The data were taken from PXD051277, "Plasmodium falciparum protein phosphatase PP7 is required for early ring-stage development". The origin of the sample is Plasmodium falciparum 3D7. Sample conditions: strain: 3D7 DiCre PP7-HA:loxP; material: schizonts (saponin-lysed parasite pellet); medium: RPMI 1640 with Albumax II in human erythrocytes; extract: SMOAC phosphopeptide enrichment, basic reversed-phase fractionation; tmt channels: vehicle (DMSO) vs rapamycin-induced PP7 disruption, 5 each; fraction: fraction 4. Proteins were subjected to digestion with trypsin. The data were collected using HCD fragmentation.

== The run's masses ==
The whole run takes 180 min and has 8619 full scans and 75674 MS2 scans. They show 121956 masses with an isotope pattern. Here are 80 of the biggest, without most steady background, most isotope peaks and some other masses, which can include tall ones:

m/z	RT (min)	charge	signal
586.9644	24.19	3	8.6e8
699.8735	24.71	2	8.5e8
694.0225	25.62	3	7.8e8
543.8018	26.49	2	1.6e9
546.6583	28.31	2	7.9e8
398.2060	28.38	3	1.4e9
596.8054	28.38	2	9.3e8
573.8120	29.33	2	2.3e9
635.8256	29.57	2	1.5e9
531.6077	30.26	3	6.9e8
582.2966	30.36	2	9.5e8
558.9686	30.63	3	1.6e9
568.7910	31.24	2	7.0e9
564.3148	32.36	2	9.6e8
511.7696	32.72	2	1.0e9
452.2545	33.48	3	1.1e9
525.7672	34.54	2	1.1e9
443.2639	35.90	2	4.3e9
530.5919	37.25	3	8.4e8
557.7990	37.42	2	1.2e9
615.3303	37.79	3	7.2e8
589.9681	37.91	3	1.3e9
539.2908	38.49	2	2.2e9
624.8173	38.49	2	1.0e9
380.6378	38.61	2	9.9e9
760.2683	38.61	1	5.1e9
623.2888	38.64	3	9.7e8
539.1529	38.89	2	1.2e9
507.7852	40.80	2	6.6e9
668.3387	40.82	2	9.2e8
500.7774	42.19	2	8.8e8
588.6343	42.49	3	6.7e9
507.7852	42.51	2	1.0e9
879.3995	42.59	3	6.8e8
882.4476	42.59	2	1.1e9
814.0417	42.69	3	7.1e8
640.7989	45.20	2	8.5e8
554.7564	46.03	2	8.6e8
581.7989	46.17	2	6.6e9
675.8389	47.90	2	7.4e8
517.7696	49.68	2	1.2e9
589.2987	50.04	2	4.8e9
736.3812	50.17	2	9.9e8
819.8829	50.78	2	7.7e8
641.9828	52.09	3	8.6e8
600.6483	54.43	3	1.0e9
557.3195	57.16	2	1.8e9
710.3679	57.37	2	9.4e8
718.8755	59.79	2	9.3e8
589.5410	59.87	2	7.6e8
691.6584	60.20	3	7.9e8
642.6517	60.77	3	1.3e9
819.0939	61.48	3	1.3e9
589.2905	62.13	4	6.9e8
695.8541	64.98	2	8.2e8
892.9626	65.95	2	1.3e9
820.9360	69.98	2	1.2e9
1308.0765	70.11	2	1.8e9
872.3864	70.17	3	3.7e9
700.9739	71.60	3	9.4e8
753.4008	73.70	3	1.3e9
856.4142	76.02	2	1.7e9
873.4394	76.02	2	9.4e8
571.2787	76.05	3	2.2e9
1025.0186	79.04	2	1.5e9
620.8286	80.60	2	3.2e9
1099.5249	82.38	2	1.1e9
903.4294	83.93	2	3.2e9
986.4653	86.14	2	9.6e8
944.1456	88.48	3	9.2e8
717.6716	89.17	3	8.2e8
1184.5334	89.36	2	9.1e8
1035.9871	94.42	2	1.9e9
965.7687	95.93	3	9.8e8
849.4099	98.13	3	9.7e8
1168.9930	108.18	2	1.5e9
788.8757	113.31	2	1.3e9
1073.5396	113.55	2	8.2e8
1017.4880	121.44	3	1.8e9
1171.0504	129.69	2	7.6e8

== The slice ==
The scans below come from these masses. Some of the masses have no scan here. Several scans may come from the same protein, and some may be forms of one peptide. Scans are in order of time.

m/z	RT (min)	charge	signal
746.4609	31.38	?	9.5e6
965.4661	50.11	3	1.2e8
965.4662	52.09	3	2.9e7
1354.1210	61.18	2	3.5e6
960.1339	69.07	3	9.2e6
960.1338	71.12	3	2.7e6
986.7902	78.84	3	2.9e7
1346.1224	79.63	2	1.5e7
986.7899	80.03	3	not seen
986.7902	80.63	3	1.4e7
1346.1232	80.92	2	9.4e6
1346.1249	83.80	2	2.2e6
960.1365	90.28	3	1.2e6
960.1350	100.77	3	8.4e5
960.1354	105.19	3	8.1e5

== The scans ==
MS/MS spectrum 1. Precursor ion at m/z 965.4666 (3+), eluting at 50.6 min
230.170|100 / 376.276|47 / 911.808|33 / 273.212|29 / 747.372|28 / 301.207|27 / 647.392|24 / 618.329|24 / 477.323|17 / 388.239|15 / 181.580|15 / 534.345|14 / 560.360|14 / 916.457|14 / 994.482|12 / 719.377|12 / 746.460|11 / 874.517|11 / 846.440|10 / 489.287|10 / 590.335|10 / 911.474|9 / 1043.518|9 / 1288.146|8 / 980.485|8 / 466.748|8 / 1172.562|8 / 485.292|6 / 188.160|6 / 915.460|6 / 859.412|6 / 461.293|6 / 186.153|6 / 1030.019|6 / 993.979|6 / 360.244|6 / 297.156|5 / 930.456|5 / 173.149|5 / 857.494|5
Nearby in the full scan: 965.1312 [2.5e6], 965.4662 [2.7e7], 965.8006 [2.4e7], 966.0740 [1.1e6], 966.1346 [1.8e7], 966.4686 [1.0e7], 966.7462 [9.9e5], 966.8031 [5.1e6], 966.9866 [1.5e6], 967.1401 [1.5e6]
Matches:
  [+229.1629]-ASTEEVS[+79.9663]QERSENSIQVSM[+15.9949]TK[+229.1629] - 75%
  [+229.1629]-ASTEEVSQERSENS[+79.9663]IQVSM[+15.9949]TK[+229.1629] - 10%
  [+229.1629]-ASTEEVSQERS[+79.9663]ENSIQVSM[+15.9949]TK[+229.1629] - 10%
Assigned peaks, assuming the first:
- 230.170: tag ion
- 376.276: y1+
- 273.212: a1+
- 747.372: b5+
- 301.207: b1+
- 647.392: y4-CH4SO+
- 618.329: b4+
- 477.323: y2+
- 388.239: b2+
- 560.360: y3-CH4SO+
- 994.482: b16-H3PO4++ isotope
- 719.377: a5+
- 746.460: y5-CH4SO+
- 874.517: y6-CH4SO+
- 846.440: b6+
- 489.287: b3+
- 590.335: a4+
- 1043.518: b8-H3PO4+
- 1172.562: b9-H3PO4+
- 915.460: b7-H3PO4+
- 461.293: a3+
- 993.979: b16-H3PO4++
- 360.244: a2+

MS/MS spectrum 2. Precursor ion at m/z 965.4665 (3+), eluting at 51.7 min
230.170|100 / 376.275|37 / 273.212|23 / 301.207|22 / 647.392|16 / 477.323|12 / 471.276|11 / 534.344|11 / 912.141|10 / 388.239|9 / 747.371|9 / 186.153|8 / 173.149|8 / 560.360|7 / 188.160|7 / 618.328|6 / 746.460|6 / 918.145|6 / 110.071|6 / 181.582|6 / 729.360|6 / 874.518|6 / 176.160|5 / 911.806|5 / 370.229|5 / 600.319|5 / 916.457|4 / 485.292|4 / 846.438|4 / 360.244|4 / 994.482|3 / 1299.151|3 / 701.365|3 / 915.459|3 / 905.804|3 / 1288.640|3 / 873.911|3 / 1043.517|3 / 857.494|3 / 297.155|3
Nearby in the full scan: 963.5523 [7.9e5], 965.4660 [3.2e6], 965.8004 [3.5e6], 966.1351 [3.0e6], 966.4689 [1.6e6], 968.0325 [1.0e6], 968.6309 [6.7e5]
Matches:
  [+229.1629]-ASTEEVS[+79.9663]QERSENSIQVSM[+15.9949]TK[+229.1629] - 35%
  [+229.1629]-ASTEEVSQERSENSIQVS[+79.9663]M[+15.9949]TK[+229.1629] - 30%
  [+229.1629]-ASTEEVSQERSENS[+79.9663]IQVSM[+15.9949]TK[+229.1629] - 15%
  [+229.1629]-ASTEEVSQERS[+79.9663]ENSIQVSM[+15.9949]TK[+229.1629] - 10%
Assigned peaks, assuming the first:
- 230.170: tag ion
- 376.275: y1+
- 273.212: a1+
- 301.207: b1+
- 647.392: y4-CH4SO+
- 477.323: y2+
- 471.276: b3-H2O+
- 388.239: b2+
- 747.371: b5+
- 560.360: y3-CH4SO+
- 618.328: b4+
- 746.460: y5-CH4SO+
- 729.360: b5-H2O+
- 874.518: y6-CH4SO+
- 370.229: b2-H2O+
- 600.319: b4-H2O+
- 846.438: b6+
- 360.244: a2+
- 915.459: b7-H3PO4+
- 1043.517: b8-H3PO4+

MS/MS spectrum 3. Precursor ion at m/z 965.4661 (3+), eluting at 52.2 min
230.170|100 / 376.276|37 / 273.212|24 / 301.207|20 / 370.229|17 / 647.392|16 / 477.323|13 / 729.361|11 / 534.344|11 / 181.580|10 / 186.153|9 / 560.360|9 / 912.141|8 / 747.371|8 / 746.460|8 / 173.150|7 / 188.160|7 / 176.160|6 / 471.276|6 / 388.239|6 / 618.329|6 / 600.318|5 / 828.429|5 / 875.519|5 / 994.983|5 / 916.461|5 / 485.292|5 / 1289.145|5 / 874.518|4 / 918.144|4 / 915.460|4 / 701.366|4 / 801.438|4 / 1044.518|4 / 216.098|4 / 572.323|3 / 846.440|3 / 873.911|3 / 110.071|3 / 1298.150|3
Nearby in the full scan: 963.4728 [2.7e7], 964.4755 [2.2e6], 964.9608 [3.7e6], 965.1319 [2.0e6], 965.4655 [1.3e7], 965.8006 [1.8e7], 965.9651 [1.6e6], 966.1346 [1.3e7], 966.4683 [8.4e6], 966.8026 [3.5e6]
Matches:
  [+229.1629]-ASTEEVSQERSENSIQVS[+79.9663]M[+15.9949]TK[+229.1629] - 35%
  [+229.1629]-ASTEEVS[+79.9663]QERSENSIQVSM[+15.9949]TK[+229.1629] - 25%
  [+229.1629]-ASTEEVSQERSENS[+79.9663]IQVSM[+15.9949]TK[+229.1629] - 15%
  [+229.1629]-ASTEEVSQERS[+79.9663]ENSIQVSM[+15.9949]TK[+229.1629] - 10%
Assigned peaks, assuming the first:
- 230.170: tag ion
- 376.276: y1+
- 273.212: a1+
- 301.207: b1+
- 370.229: b2-H2O+
- 477.323: y2+
- 729.361: b5-H2O+
- 560.360: y3-CH4SO+
- 747.371: b5+
- 471.276: b3-H2O+
- 388.239: b2+
- 618.329: b4+
- 600.318: b4-H2O+
- 828.429: b6-H2O+
- 915.460: b7-H2O+
- 216.098: internal-SQ
- 846.440: b6+
- 873.911: b14-NH3++

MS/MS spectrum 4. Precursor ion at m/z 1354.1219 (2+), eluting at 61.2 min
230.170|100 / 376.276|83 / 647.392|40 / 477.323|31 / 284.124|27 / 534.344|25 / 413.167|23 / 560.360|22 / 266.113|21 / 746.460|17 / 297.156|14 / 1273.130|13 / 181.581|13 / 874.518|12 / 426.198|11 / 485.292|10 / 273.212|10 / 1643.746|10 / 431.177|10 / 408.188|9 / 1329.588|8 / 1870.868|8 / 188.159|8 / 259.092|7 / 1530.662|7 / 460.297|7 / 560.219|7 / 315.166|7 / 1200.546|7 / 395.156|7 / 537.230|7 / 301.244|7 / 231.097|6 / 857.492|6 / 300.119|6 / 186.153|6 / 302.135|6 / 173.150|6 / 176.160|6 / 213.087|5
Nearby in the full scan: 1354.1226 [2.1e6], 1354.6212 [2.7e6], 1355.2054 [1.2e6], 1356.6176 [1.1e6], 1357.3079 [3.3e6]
Matches:
  [+42.0106]-ASTEEVSQERSENSIQVS[+79.9663]M[+15.9949]TK[+229.1629] - 55%
  [+42.0106]-ASTEEVSQERSENS[+79.9663]IQVSM[+15.9949]TK[+229.1629] - 15%
  [+42.0106]-ASTEEVSQERS[+79.9663]ENSIQVSM[+15.9949]TK[+229.1629] - 10%
  [+42.0106]-ASTEEVS[+79.9663]QERSENSIQVSM[+15.9949]TK[+229.1629] - 10%
Assigned peaks, assuming the first:
- 230.170: tag ion
- 376.276: y1+
- 477.323: y2+
- 284.124: b3-H2O+
- 413.167: b4-H2O+
- 560.360: y3-CH4SO+
- 297.156: internal-VSQ-H2O
- 431.177: b4+
- 460.297: y2-NH3+
- 560.219: b5+
- 315.166: internal-VSQ
- 302.135: b3+

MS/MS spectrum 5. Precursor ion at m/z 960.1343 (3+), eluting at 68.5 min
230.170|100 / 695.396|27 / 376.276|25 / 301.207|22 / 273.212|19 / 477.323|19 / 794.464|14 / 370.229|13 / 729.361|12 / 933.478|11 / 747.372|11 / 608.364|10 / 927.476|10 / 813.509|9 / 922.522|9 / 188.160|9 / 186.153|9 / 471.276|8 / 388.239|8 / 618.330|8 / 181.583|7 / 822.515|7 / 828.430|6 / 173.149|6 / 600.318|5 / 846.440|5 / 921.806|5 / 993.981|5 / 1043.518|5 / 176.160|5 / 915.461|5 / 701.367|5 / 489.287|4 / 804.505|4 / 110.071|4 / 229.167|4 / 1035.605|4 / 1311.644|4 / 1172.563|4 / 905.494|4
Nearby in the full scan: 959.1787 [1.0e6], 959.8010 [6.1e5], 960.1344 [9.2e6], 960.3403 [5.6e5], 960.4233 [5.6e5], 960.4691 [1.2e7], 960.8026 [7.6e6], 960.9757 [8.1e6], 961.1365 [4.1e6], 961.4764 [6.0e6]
Matches:
  [+229.1629]-ASTEEVS[+79.9663]QERSENSIQVSMTK[+229.1629] - 55%
  [+229.1629]-ASTEEVSQERS[+79.9663]ENSIQVSMTK[+229.1629] - 25%
  [+229.1629]-ASTEEVSQERSENS[+79.9663]IQVSMTK[+229.1629] - 20%
Assigned peaks, assuming the first:
- 230.170: tag ion
- 695.396: y4+
- 376.276: y1+
- 301.207: b1+
- 273.212: a1+
- 477.323: y2+
- 794.464: y5+
- 370.229: b2-H2O+
- 729.361: b5-H2O+
- 933.478: y14++
- 747.372: b5+
- 608.364: y3+
- 927.476: precursor-H3PO4+++
- 922.522: y6+
- 471.276: b3-H2O+
- 388.239: b2+
- 618.330: b4+
- 828.430: b6-H2O+
- 600.318: b4-H2O+
- 846.440: b6+
- 993.981: b16-H3PO4++
- 1043.518: b8-H3PO4+
- 915.461: b7-H3PO4+
- 489.287: b3+
- 1035.605: y7+
- 1172.563: b9-H3PO4+
- 905.494: y6-NH3+

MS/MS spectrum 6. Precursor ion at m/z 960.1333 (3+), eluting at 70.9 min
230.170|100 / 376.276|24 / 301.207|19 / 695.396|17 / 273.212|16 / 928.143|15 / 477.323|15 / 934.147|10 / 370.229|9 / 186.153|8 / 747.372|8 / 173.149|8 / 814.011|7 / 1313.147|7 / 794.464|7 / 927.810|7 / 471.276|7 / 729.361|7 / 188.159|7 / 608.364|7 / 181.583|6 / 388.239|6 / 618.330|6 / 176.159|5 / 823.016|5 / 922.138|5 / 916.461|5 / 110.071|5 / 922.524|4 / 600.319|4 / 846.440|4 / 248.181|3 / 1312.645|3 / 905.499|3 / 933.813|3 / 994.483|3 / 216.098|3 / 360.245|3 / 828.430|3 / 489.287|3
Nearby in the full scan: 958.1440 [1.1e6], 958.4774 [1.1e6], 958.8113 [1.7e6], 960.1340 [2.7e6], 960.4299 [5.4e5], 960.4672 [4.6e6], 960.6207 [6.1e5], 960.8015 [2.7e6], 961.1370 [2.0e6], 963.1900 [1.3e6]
Matches:
  [+229.1629]-ASTEEVS[+79.9663]QERSENSIQVSMTK[+229.1629] - 45%
  [+229.1629]-ASTEEVSQERS[+79.9663]ENSIQVSMTK[+229.1629] - 25%
  [+229.1629]-ASTEEVSQERSENS[+79.9663]IQVSMTK[+229.1629] - 25%
Assigned peaks, assuming the first:
- 230.170: tag ion
- 376.276: y1+
- 301.207: b1+
- 695.396: y4+
- 273.212: a1+
- 477.323: y2+
- 370.229: b2-H2O+
- 747.372: b5+
- 794.464: y5+
- 471.276: b3-H2O+
- 729.361: b5-H2O+
- 608.364: y3+
- 388.239: b2+
- 618.330: b4+
- 922.524: y6+
- 600.319: b4-H2O+
- 846.440: b6+
- 905.499: y6-NH3+
- 360.245: a2+
- 828.430: b6-H2O+
- 489.287: b3+

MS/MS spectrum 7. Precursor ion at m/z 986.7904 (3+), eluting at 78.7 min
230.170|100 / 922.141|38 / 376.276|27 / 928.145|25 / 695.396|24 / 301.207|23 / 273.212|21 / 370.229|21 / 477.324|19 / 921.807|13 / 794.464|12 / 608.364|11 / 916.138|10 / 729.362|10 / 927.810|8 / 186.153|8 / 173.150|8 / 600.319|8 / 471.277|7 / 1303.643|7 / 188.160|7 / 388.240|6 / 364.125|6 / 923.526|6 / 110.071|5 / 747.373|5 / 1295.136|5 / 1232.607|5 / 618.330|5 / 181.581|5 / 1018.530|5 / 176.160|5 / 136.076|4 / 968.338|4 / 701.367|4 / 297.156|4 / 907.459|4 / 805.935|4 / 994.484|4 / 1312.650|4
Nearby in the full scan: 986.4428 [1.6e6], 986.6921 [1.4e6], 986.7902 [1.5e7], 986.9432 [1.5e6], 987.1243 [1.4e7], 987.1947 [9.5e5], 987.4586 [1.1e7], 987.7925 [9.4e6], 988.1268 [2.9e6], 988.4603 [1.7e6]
Matches:
  [+229.1629]-ASTEEVS[+79.9663]QERSENS[+79.9663]IQVSMTK[+229.1629] - 40%
  [+229.1629]-ASTEEVS[+79.9663]QERS[+79.9663]ENSIQVSMTK[+229.1629] - 35%
  [+229.1629]-ASTEEVSQERS[+79.9663]ENS[+79.9663]IQVSMTK[+229.1629] - 15%
Assigned peaks, assuming the first:
- 230.170: tag ion
- 376.276: y1+
- 695.396: y4+
- 301.207: b1+
- 273.212: a1+
- 370.229: b2-H2O+
- 477.324: y2+
- 794.464: y5+
- 608.364: y3+
- 729.362: b5-H2O+
- 600.319: b4-H2O+
- 471.277: b3-H2O+
- 388.240: b2+
- 747.373: b5+
- 618.330: b4+

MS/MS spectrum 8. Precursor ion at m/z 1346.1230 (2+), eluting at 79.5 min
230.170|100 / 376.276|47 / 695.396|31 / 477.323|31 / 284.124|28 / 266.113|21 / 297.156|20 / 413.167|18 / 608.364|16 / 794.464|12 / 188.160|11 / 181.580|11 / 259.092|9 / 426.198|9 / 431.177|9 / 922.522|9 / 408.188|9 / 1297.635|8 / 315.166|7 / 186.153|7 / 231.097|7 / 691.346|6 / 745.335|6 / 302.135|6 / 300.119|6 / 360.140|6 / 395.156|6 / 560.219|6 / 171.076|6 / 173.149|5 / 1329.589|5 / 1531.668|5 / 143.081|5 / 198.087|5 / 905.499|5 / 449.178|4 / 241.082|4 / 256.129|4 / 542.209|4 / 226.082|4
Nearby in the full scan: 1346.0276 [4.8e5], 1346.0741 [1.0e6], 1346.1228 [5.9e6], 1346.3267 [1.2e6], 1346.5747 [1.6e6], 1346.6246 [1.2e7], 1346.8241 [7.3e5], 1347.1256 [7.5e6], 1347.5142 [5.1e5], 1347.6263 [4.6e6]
Matches:
  [+42.0106]-ASTEEVSQERS[+79.9663]ENSIQVSMTK[+229.1629] - 35%
  [+42.0106]-ASTEEVS[+79.9663]QERSENSIQVSMTK[+229.1629] - 30%
  [+42.0106]-ASTEEVSQERSENS[+79.9663]IQVSMTK[+229.1629] - 25%
Assigned peaks, assuming the first:
- 230.170: tag ion
- 376.276: y1+
- 695.396: y4+
- 477.323: y2+
- 284.124: b3-H2O+
- 297.156: internal-VSQ-H2O
- 413.167: b4-H2O+
- 608.364: y3+
- 794.464: y5+
- 259.092: internal-EE
- 431.177: b4+
- 922.522: y6+
- 315.166: internal-VSQ
- 231.097: internal-TE
- 302.135: b3+
- 360.140: internal-TEE
- 560.219: b5+
- 905.499: y6-NH3+
- 241.082: internal-EE-H2O
- 542.209: b5-H2O+

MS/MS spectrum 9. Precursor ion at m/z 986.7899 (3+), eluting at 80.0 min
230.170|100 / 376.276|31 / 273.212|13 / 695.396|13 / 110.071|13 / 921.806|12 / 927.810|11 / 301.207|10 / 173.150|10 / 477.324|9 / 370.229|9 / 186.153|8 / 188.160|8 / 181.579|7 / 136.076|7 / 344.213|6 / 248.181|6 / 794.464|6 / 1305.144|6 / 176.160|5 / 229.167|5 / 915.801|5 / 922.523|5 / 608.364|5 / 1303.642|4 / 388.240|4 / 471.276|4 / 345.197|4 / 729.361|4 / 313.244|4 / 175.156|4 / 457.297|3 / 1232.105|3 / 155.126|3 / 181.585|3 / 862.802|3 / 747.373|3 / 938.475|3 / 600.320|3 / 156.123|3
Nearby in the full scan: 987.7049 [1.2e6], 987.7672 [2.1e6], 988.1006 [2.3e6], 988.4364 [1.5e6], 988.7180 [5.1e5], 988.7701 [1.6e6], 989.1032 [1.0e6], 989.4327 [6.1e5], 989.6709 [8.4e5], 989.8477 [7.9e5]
Matches:
  [+229.1629]-ASTEEVS[+79.9663]QERS[+79.9663]ENSIQVSMTK[+229.1629] - 20%
  [+229.1629]-ASTEEVS[+79.9663]QERSENS[+79.9663]IQVSMTK[+229.1629] - 20%
  [+229.1629]-ASTEEVSQERS[+79.9663]ENS[+79.9663]IQVSMTK[+229.1629] - 10%
  [+229.1629]-AST[+79.9663]EEVSQERS[+79.9663]ENSIQVSMTK[+229.1629] - 10%
Assigned peaks, assuming the first:
- 230.170: tag ion
- 376.276: y1+
- 273.212: a1+
- 695.396: y4+
- 301.207: b1+
- 477.324: y2+
- 370.229: b2-H2O+
- 794.464: y5+
- 922.523: y6+
- 608.364: y3+
- 388.240: b2+
- 471.276: b3-H2O+
- 729.361: b5-H2O+
- 747.373: b5+
- 600.320: b4-H2O+

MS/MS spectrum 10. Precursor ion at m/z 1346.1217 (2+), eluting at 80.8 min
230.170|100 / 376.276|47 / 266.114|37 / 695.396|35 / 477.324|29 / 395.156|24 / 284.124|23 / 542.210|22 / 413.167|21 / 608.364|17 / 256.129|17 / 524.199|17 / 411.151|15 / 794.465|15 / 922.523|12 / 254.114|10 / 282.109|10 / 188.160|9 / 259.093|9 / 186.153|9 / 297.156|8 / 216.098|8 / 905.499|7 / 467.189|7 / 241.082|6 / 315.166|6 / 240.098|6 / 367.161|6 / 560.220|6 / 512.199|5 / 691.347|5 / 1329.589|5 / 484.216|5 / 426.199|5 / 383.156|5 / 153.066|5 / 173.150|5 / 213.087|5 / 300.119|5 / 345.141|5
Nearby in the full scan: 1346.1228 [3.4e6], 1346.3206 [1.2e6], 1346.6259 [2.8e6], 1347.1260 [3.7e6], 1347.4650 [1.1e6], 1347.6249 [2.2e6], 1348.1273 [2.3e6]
Matches:
  [+42.0106]-ASTEEVSQERS[+79.9663]ENSIQVSMTK[+229.1629] - 25%
  [+42.0106]-ASTEEVS[+79.9663]QERSENSIQVSMTK[+229.1629] - 25%
  [+42.0106]-ASTEEVSQERSENS[+79.9663]IQVSMTK[+229.1629] - 15%
  [+42.0106]-AST[+79.9663]EEVSQERSENSIQVSMTK[+229.1629] - 15%
Assigned peaks, assuming the first:
- 230.170: tag ion
- 376.276: y1+
- 695.396: y4+
- 477.324: y2+
- 284.124: b3-H2O+
- 542.210: b5-H2O+
- 413.167: b4-H2O+
- 608.364: y3+
- 794.465: y5+
- 922.523: y6+
- 297.156: internal-VSQ-H2O
- 905.499: y6-NH3+
- 315.166: internal-VSQ
- 560.220: b5+
- 345.141: internal-SQE

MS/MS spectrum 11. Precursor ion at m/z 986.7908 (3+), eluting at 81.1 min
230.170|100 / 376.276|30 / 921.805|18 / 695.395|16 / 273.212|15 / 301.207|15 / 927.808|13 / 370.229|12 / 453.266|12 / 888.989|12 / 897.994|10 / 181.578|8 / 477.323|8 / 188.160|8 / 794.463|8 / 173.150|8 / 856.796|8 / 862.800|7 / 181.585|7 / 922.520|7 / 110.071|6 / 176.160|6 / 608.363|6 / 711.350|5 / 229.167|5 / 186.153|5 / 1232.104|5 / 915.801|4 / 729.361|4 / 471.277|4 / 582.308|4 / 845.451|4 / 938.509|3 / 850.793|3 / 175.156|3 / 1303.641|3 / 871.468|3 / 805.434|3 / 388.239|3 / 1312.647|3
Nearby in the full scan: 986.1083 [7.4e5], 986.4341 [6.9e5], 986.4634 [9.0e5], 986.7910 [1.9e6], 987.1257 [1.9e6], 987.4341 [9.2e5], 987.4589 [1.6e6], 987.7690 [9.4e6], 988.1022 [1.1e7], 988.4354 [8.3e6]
Matches:
  [+229.1629]-AST[+79.9663]EEVS[+79.9663]QERSENSIQVSMTK[+229.1629] - 25%
  [+229.1629]-AST[+79.9663]EEVSQERS[+79.9663]ENSIQVSMTK[+229.1629] - 25%
  [+229.1629]-AST[+79.9663]EEVSQERSENS[+79.9663]IQVSMTK[+229.1629] - 20%
  [+229.1629]-AS[+79.9663]TEEVS[+79.9663]QERSENSIQVSMTK[+229.1629] - 10%
Assigned peaks, assuming the first:
- 230.170: tag ion
- 376.276: y1+
- 695.395: y4+
- 273.212: a1+
- 301.207: b1+
- 370.229: b2-H2O+
- 477.323: y2+
- 794.463: y5+
- 922.520: y6+
- 608.363: y3+
- 729.361: b5-H3PO4+
- 471.277: b3-H3PO4+
- 388.239: b2+

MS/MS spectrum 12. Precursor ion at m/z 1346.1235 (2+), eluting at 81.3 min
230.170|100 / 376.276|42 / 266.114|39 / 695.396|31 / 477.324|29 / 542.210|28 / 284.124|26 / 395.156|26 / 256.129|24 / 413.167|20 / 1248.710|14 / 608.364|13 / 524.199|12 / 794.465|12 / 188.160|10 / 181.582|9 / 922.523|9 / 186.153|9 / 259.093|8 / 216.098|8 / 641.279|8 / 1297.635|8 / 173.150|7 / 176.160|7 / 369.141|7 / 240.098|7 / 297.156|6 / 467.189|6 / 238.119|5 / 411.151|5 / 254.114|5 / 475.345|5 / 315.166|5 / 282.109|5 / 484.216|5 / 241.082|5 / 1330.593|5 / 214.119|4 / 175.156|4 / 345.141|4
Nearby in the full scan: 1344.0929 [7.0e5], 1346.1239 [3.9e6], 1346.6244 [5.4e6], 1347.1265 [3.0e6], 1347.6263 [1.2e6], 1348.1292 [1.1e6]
Matches:
  [+42.0106]-AST[+79.9663]EEVSQERSENSIQVSMTK[+229.1629] - 55%
  [+42.0106]-AS[+79.9663]TEEVSQERSENSIQVSMTK[+229.1629] - 40%
Assigned peaks, assuming the first:
- 230.170: tag ion
- 376.276: y1+
- 695.396: y4+
- 477.324: y2+
- 542.210: b5-H3PO4+
- 284.124: b3-H3PO4+
- 413.167: b4-H3PO4+
- 608.364: y3+
- 794.465: y5+
- 922.523: y6+
- 641.279: b6-H3PO4+
- 297.156: internal-VSQ-H2O
- 315.166: internal-VSQ
- 345.141: internal-SQE

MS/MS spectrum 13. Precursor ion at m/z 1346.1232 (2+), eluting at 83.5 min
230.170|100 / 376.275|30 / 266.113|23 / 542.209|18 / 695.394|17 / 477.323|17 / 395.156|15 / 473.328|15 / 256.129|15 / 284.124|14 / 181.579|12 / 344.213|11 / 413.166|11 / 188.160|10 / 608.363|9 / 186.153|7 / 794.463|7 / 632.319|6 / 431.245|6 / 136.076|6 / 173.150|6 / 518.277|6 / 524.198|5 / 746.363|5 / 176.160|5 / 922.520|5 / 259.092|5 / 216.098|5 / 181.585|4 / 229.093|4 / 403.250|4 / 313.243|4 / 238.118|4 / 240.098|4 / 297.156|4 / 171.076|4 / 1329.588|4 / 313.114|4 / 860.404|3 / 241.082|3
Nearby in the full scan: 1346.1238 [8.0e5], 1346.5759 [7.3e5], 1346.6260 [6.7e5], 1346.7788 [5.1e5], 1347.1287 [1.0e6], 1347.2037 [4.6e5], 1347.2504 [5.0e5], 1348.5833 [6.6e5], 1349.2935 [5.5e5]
Matches:
  [+42.0106]-AST[+79.9663]EEVSQERSENSIQVSMTK[+229.1629] - 45%
  [+42.0106]-AS[+79.9663]TEEVSQERSENSIQVSMTK[+229.1629] - 30%
  [+42.0106]-ASTEEVSQERSENS[+79.9663]IQVSMTK[+229.1629] - 5%
  [+42.0106]-ASTEEVSQERS[+79.9663]ENSIQVSMTK[+229.1629] - 5%
Assigned peaks, assuming the first:
- 230.170: tag ion
- 376.275: y1+
- 542.209: b5-H3PO4+
- 695.394: y4+
- 477.323: y2+
- 284.124: b3-H3PO4+
- 413.166: b4-H3PO4+
- 608.363: y3+
- 794.463: y5+
- 922.520: y6+

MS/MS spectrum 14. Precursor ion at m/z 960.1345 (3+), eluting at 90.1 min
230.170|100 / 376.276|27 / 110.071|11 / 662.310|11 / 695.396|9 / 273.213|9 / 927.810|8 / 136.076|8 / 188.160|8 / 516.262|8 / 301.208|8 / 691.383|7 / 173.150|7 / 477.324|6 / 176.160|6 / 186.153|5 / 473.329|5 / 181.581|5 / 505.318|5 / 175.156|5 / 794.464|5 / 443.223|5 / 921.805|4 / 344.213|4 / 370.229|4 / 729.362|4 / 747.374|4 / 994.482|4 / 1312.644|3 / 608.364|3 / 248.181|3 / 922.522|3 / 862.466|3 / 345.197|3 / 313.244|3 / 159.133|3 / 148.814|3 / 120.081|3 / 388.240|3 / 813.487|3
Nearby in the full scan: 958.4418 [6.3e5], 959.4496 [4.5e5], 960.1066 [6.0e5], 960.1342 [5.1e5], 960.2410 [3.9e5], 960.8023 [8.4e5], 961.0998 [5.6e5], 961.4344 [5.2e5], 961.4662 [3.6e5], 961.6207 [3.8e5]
Matches:
  [+229.1629]-ASTEEVS[+79.9663]QERSENSIQVSMTK[+229.1629] - 35%
  [+229.1629]-ASTEEVSQERSENS[+79.9663]IQVSMTK[+229.1629] - 30%
  [+229.1629]-ASTEEVSQERS[+79.9663]ENSIQVSMTK[+229.1629] - 25%
Assigned peaks, assuming the first:
- 230.170: tag ion
- 376.276: y1+
- 695.396: y4+
- 273.213: a1+
- 301.208: b1+
- 477.324: y2+
- 794.464: y5+
- 443.223: internal-NSIQ
- 370.229: b2-H2O+
- 729.362: b5-H2O+
- 747.374: b5+
- 608.364: y3+
- 922.522: y6+
- 388.240: b2+

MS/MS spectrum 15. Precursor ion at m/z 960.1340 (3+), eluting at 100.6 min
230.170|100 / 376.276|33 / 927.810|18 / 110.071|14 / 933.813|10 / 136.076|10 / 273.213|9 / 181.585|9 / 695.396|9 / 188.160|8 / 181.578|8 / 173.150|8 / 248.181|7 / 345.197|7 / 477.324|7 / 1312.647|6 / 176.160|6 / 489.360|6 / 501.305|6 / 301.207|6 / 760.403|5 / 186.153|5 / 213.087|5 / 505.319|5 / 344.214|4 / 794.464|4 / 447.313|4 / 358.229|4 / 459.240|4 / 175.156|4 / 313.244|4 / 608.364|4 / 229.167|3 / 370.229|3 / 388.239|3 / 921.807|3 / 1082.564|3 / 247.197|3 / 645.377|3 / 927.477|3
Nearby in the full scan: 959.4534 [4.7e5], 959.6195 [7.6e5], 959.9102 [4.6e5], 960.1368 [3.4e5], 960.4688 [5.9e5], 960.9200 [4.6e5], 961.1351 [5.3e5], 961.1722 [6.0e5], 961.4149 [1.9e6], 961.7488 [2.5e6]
Matches:
  [+229.1629]-ASTEEVSQERSENS[+79.9663]IQVSMTK[+229.1629] - 25%
  [+229.1629]-ASTEEVS[+79.9663]QERSENSIQVSMTK[+229.1629] - 25%
  [+229.1629]-AST[+79.9663]EEVSQERSENSIQVSMTK[+229.1629] - 20%
  [+229.1629]-ASTEEVSQERS[+79.9663]ENSIQVSMTK[+229.1629] - 20%
Assigned peaks, assuming the first:
- 230.170: tag ion
- 376.276: y1+
- 273.213: a1+
- 695.396: y4+
- 477.324: y2+
- 301.207: b1+
- 794.464: y5+
- 608.364: y3+
- 370.229: b2-H2O+
- 388.239: b2+
- 927.477: precursor-H3PO4+++

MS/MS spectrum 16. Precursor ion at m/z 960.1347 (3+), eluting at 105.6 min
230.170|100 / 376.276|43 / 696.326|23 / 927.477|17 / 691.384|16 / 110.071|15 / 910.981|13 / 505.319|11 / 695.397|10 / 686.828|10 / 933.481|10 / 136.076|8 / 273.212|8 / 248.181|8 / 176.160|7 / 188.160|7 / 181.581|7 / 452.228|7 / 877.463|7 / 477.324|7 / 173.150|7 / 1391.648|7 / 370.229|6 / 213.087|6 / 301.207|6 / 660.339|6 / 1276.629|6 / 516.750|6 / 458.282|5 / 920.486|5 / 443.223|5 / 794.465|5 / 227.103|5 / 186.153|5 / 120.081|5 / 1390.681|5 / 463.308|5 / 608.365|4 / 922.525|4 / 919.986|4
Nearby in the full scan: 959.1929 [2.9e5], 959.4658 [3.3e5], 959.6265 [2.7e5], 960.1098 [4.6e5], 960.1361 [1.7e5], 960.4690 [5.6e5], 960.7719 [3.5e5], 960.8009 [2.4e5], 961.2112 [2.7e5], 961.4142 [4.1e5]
Matches:
  [+229.1629]-AS[+79.9663]TEEVSQERSENSIQVSMTK[+229.1629] - 60%
  [+229.1629]-AST[+79.9663]EEVSQERSENSIQVSMTK[+229.1629] - 10%
  [+229.1629]-ASTEEVS[+79.9663]QERSENSIQVSMTK[+229.1629] - 5%
  [+229.1629]-ASTEEVSQERSENS[+79.9663]IQVSMTK[+229.1629] - 5%
Assigned peaks, assuming the first:
- 230.170: tag ion
- 376.276: y1+
- 927.477: precursor-H3PO4+++
- 695.397: y4+
- 933.481: y14++
- 273.212: a1+
- 477.324: y2+
- 370.229: b2-H3PO4+
- 301.207: b1+
- 443.223: internal-NSIQ
- 794.465: y5+
- 608.365: y3+
- 922.525: y6+

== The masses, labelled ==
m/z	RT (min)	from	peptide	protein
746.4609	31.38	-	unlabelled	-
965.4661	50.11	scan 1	[+229.1629]-ASTEEVS[+79.9663]QERSENSIQVSM[+15.9949]TK[+229.1629] (site uncertain)	ALBA3
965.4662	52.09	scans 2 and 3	[+229.1629]-ASTEEVSQERSENSIQVS[+79.9663]M[+15.9949]TK[+229.1629] (site uncertain)	ALBA3
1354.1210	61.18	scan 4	[+42.0106]-ASTEEVSQERSENSIQVS[+79.9663]M[+15.9949]TK[+229.1629] (site uncertain)	ALBA3
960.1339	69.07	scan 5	[+229.1629]-ASTEEVS[+79.9663]QERSENSIQVSMTK[+229.1629] (site uncertain)	ALBA3
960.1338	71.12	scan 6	[+229.1629]-ASTEEVS[+79.9663]QERSENSIQVSMTK[+229.1629] (site uncertain)	ALBA3
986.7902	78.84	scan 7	[+229.1629]-ASTEEVS[+79.9663]QERSENS[+79.9663]IQVSMTK[+229.1629] (site uncertain)	ALBA3
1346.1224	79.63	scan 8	[+42.0106]-ASTEEVSQERS[+79.9663]ENSIQVSMTK[+229.1629] (site uncertain)	ALBA3
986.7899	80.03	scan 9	[+229.1629]-ASTEEVS[+79.9663]QERS[+79.9663]ENSIQVSMTK[+229.1629] (only a guess)	ALBA3, if the peptide is right
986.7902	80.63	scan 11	[+229.1629]-AST[+79.9663]EEVS[+79.9663]QERSENSIQVSMTK[+229.1629] (only a guess)	ALBA3, if the peptide is right
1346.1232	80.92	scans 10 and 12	[+42.0106]-AST[+79.9663]EEVSQERSENSIQVSMTK[+229.1629] (site uncertain)	ALBA3
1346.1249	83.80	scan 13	[+42.0106]-AST[+79.9663]EEVSQERSENSIQVSMTK[+229.1629] (site uncertain)	ALBA3
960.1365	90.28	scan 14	[+229.1629]-ASTEEVS[+79.9663]QERSENSIQVSMTK[+229.1629] (site uncertain)	ALBA3
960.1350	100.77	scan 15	[+229.1629]-ASTEEVSQERSENS[+79.9663]IQVSMTK[+229.1629] (site uncertain)	ALBA3
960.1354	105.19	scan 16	[+229.1629]-AS[+79.9663]TEEVSQERSENSIQVSMTK[+229.1629] (site uncertain)	ALBA3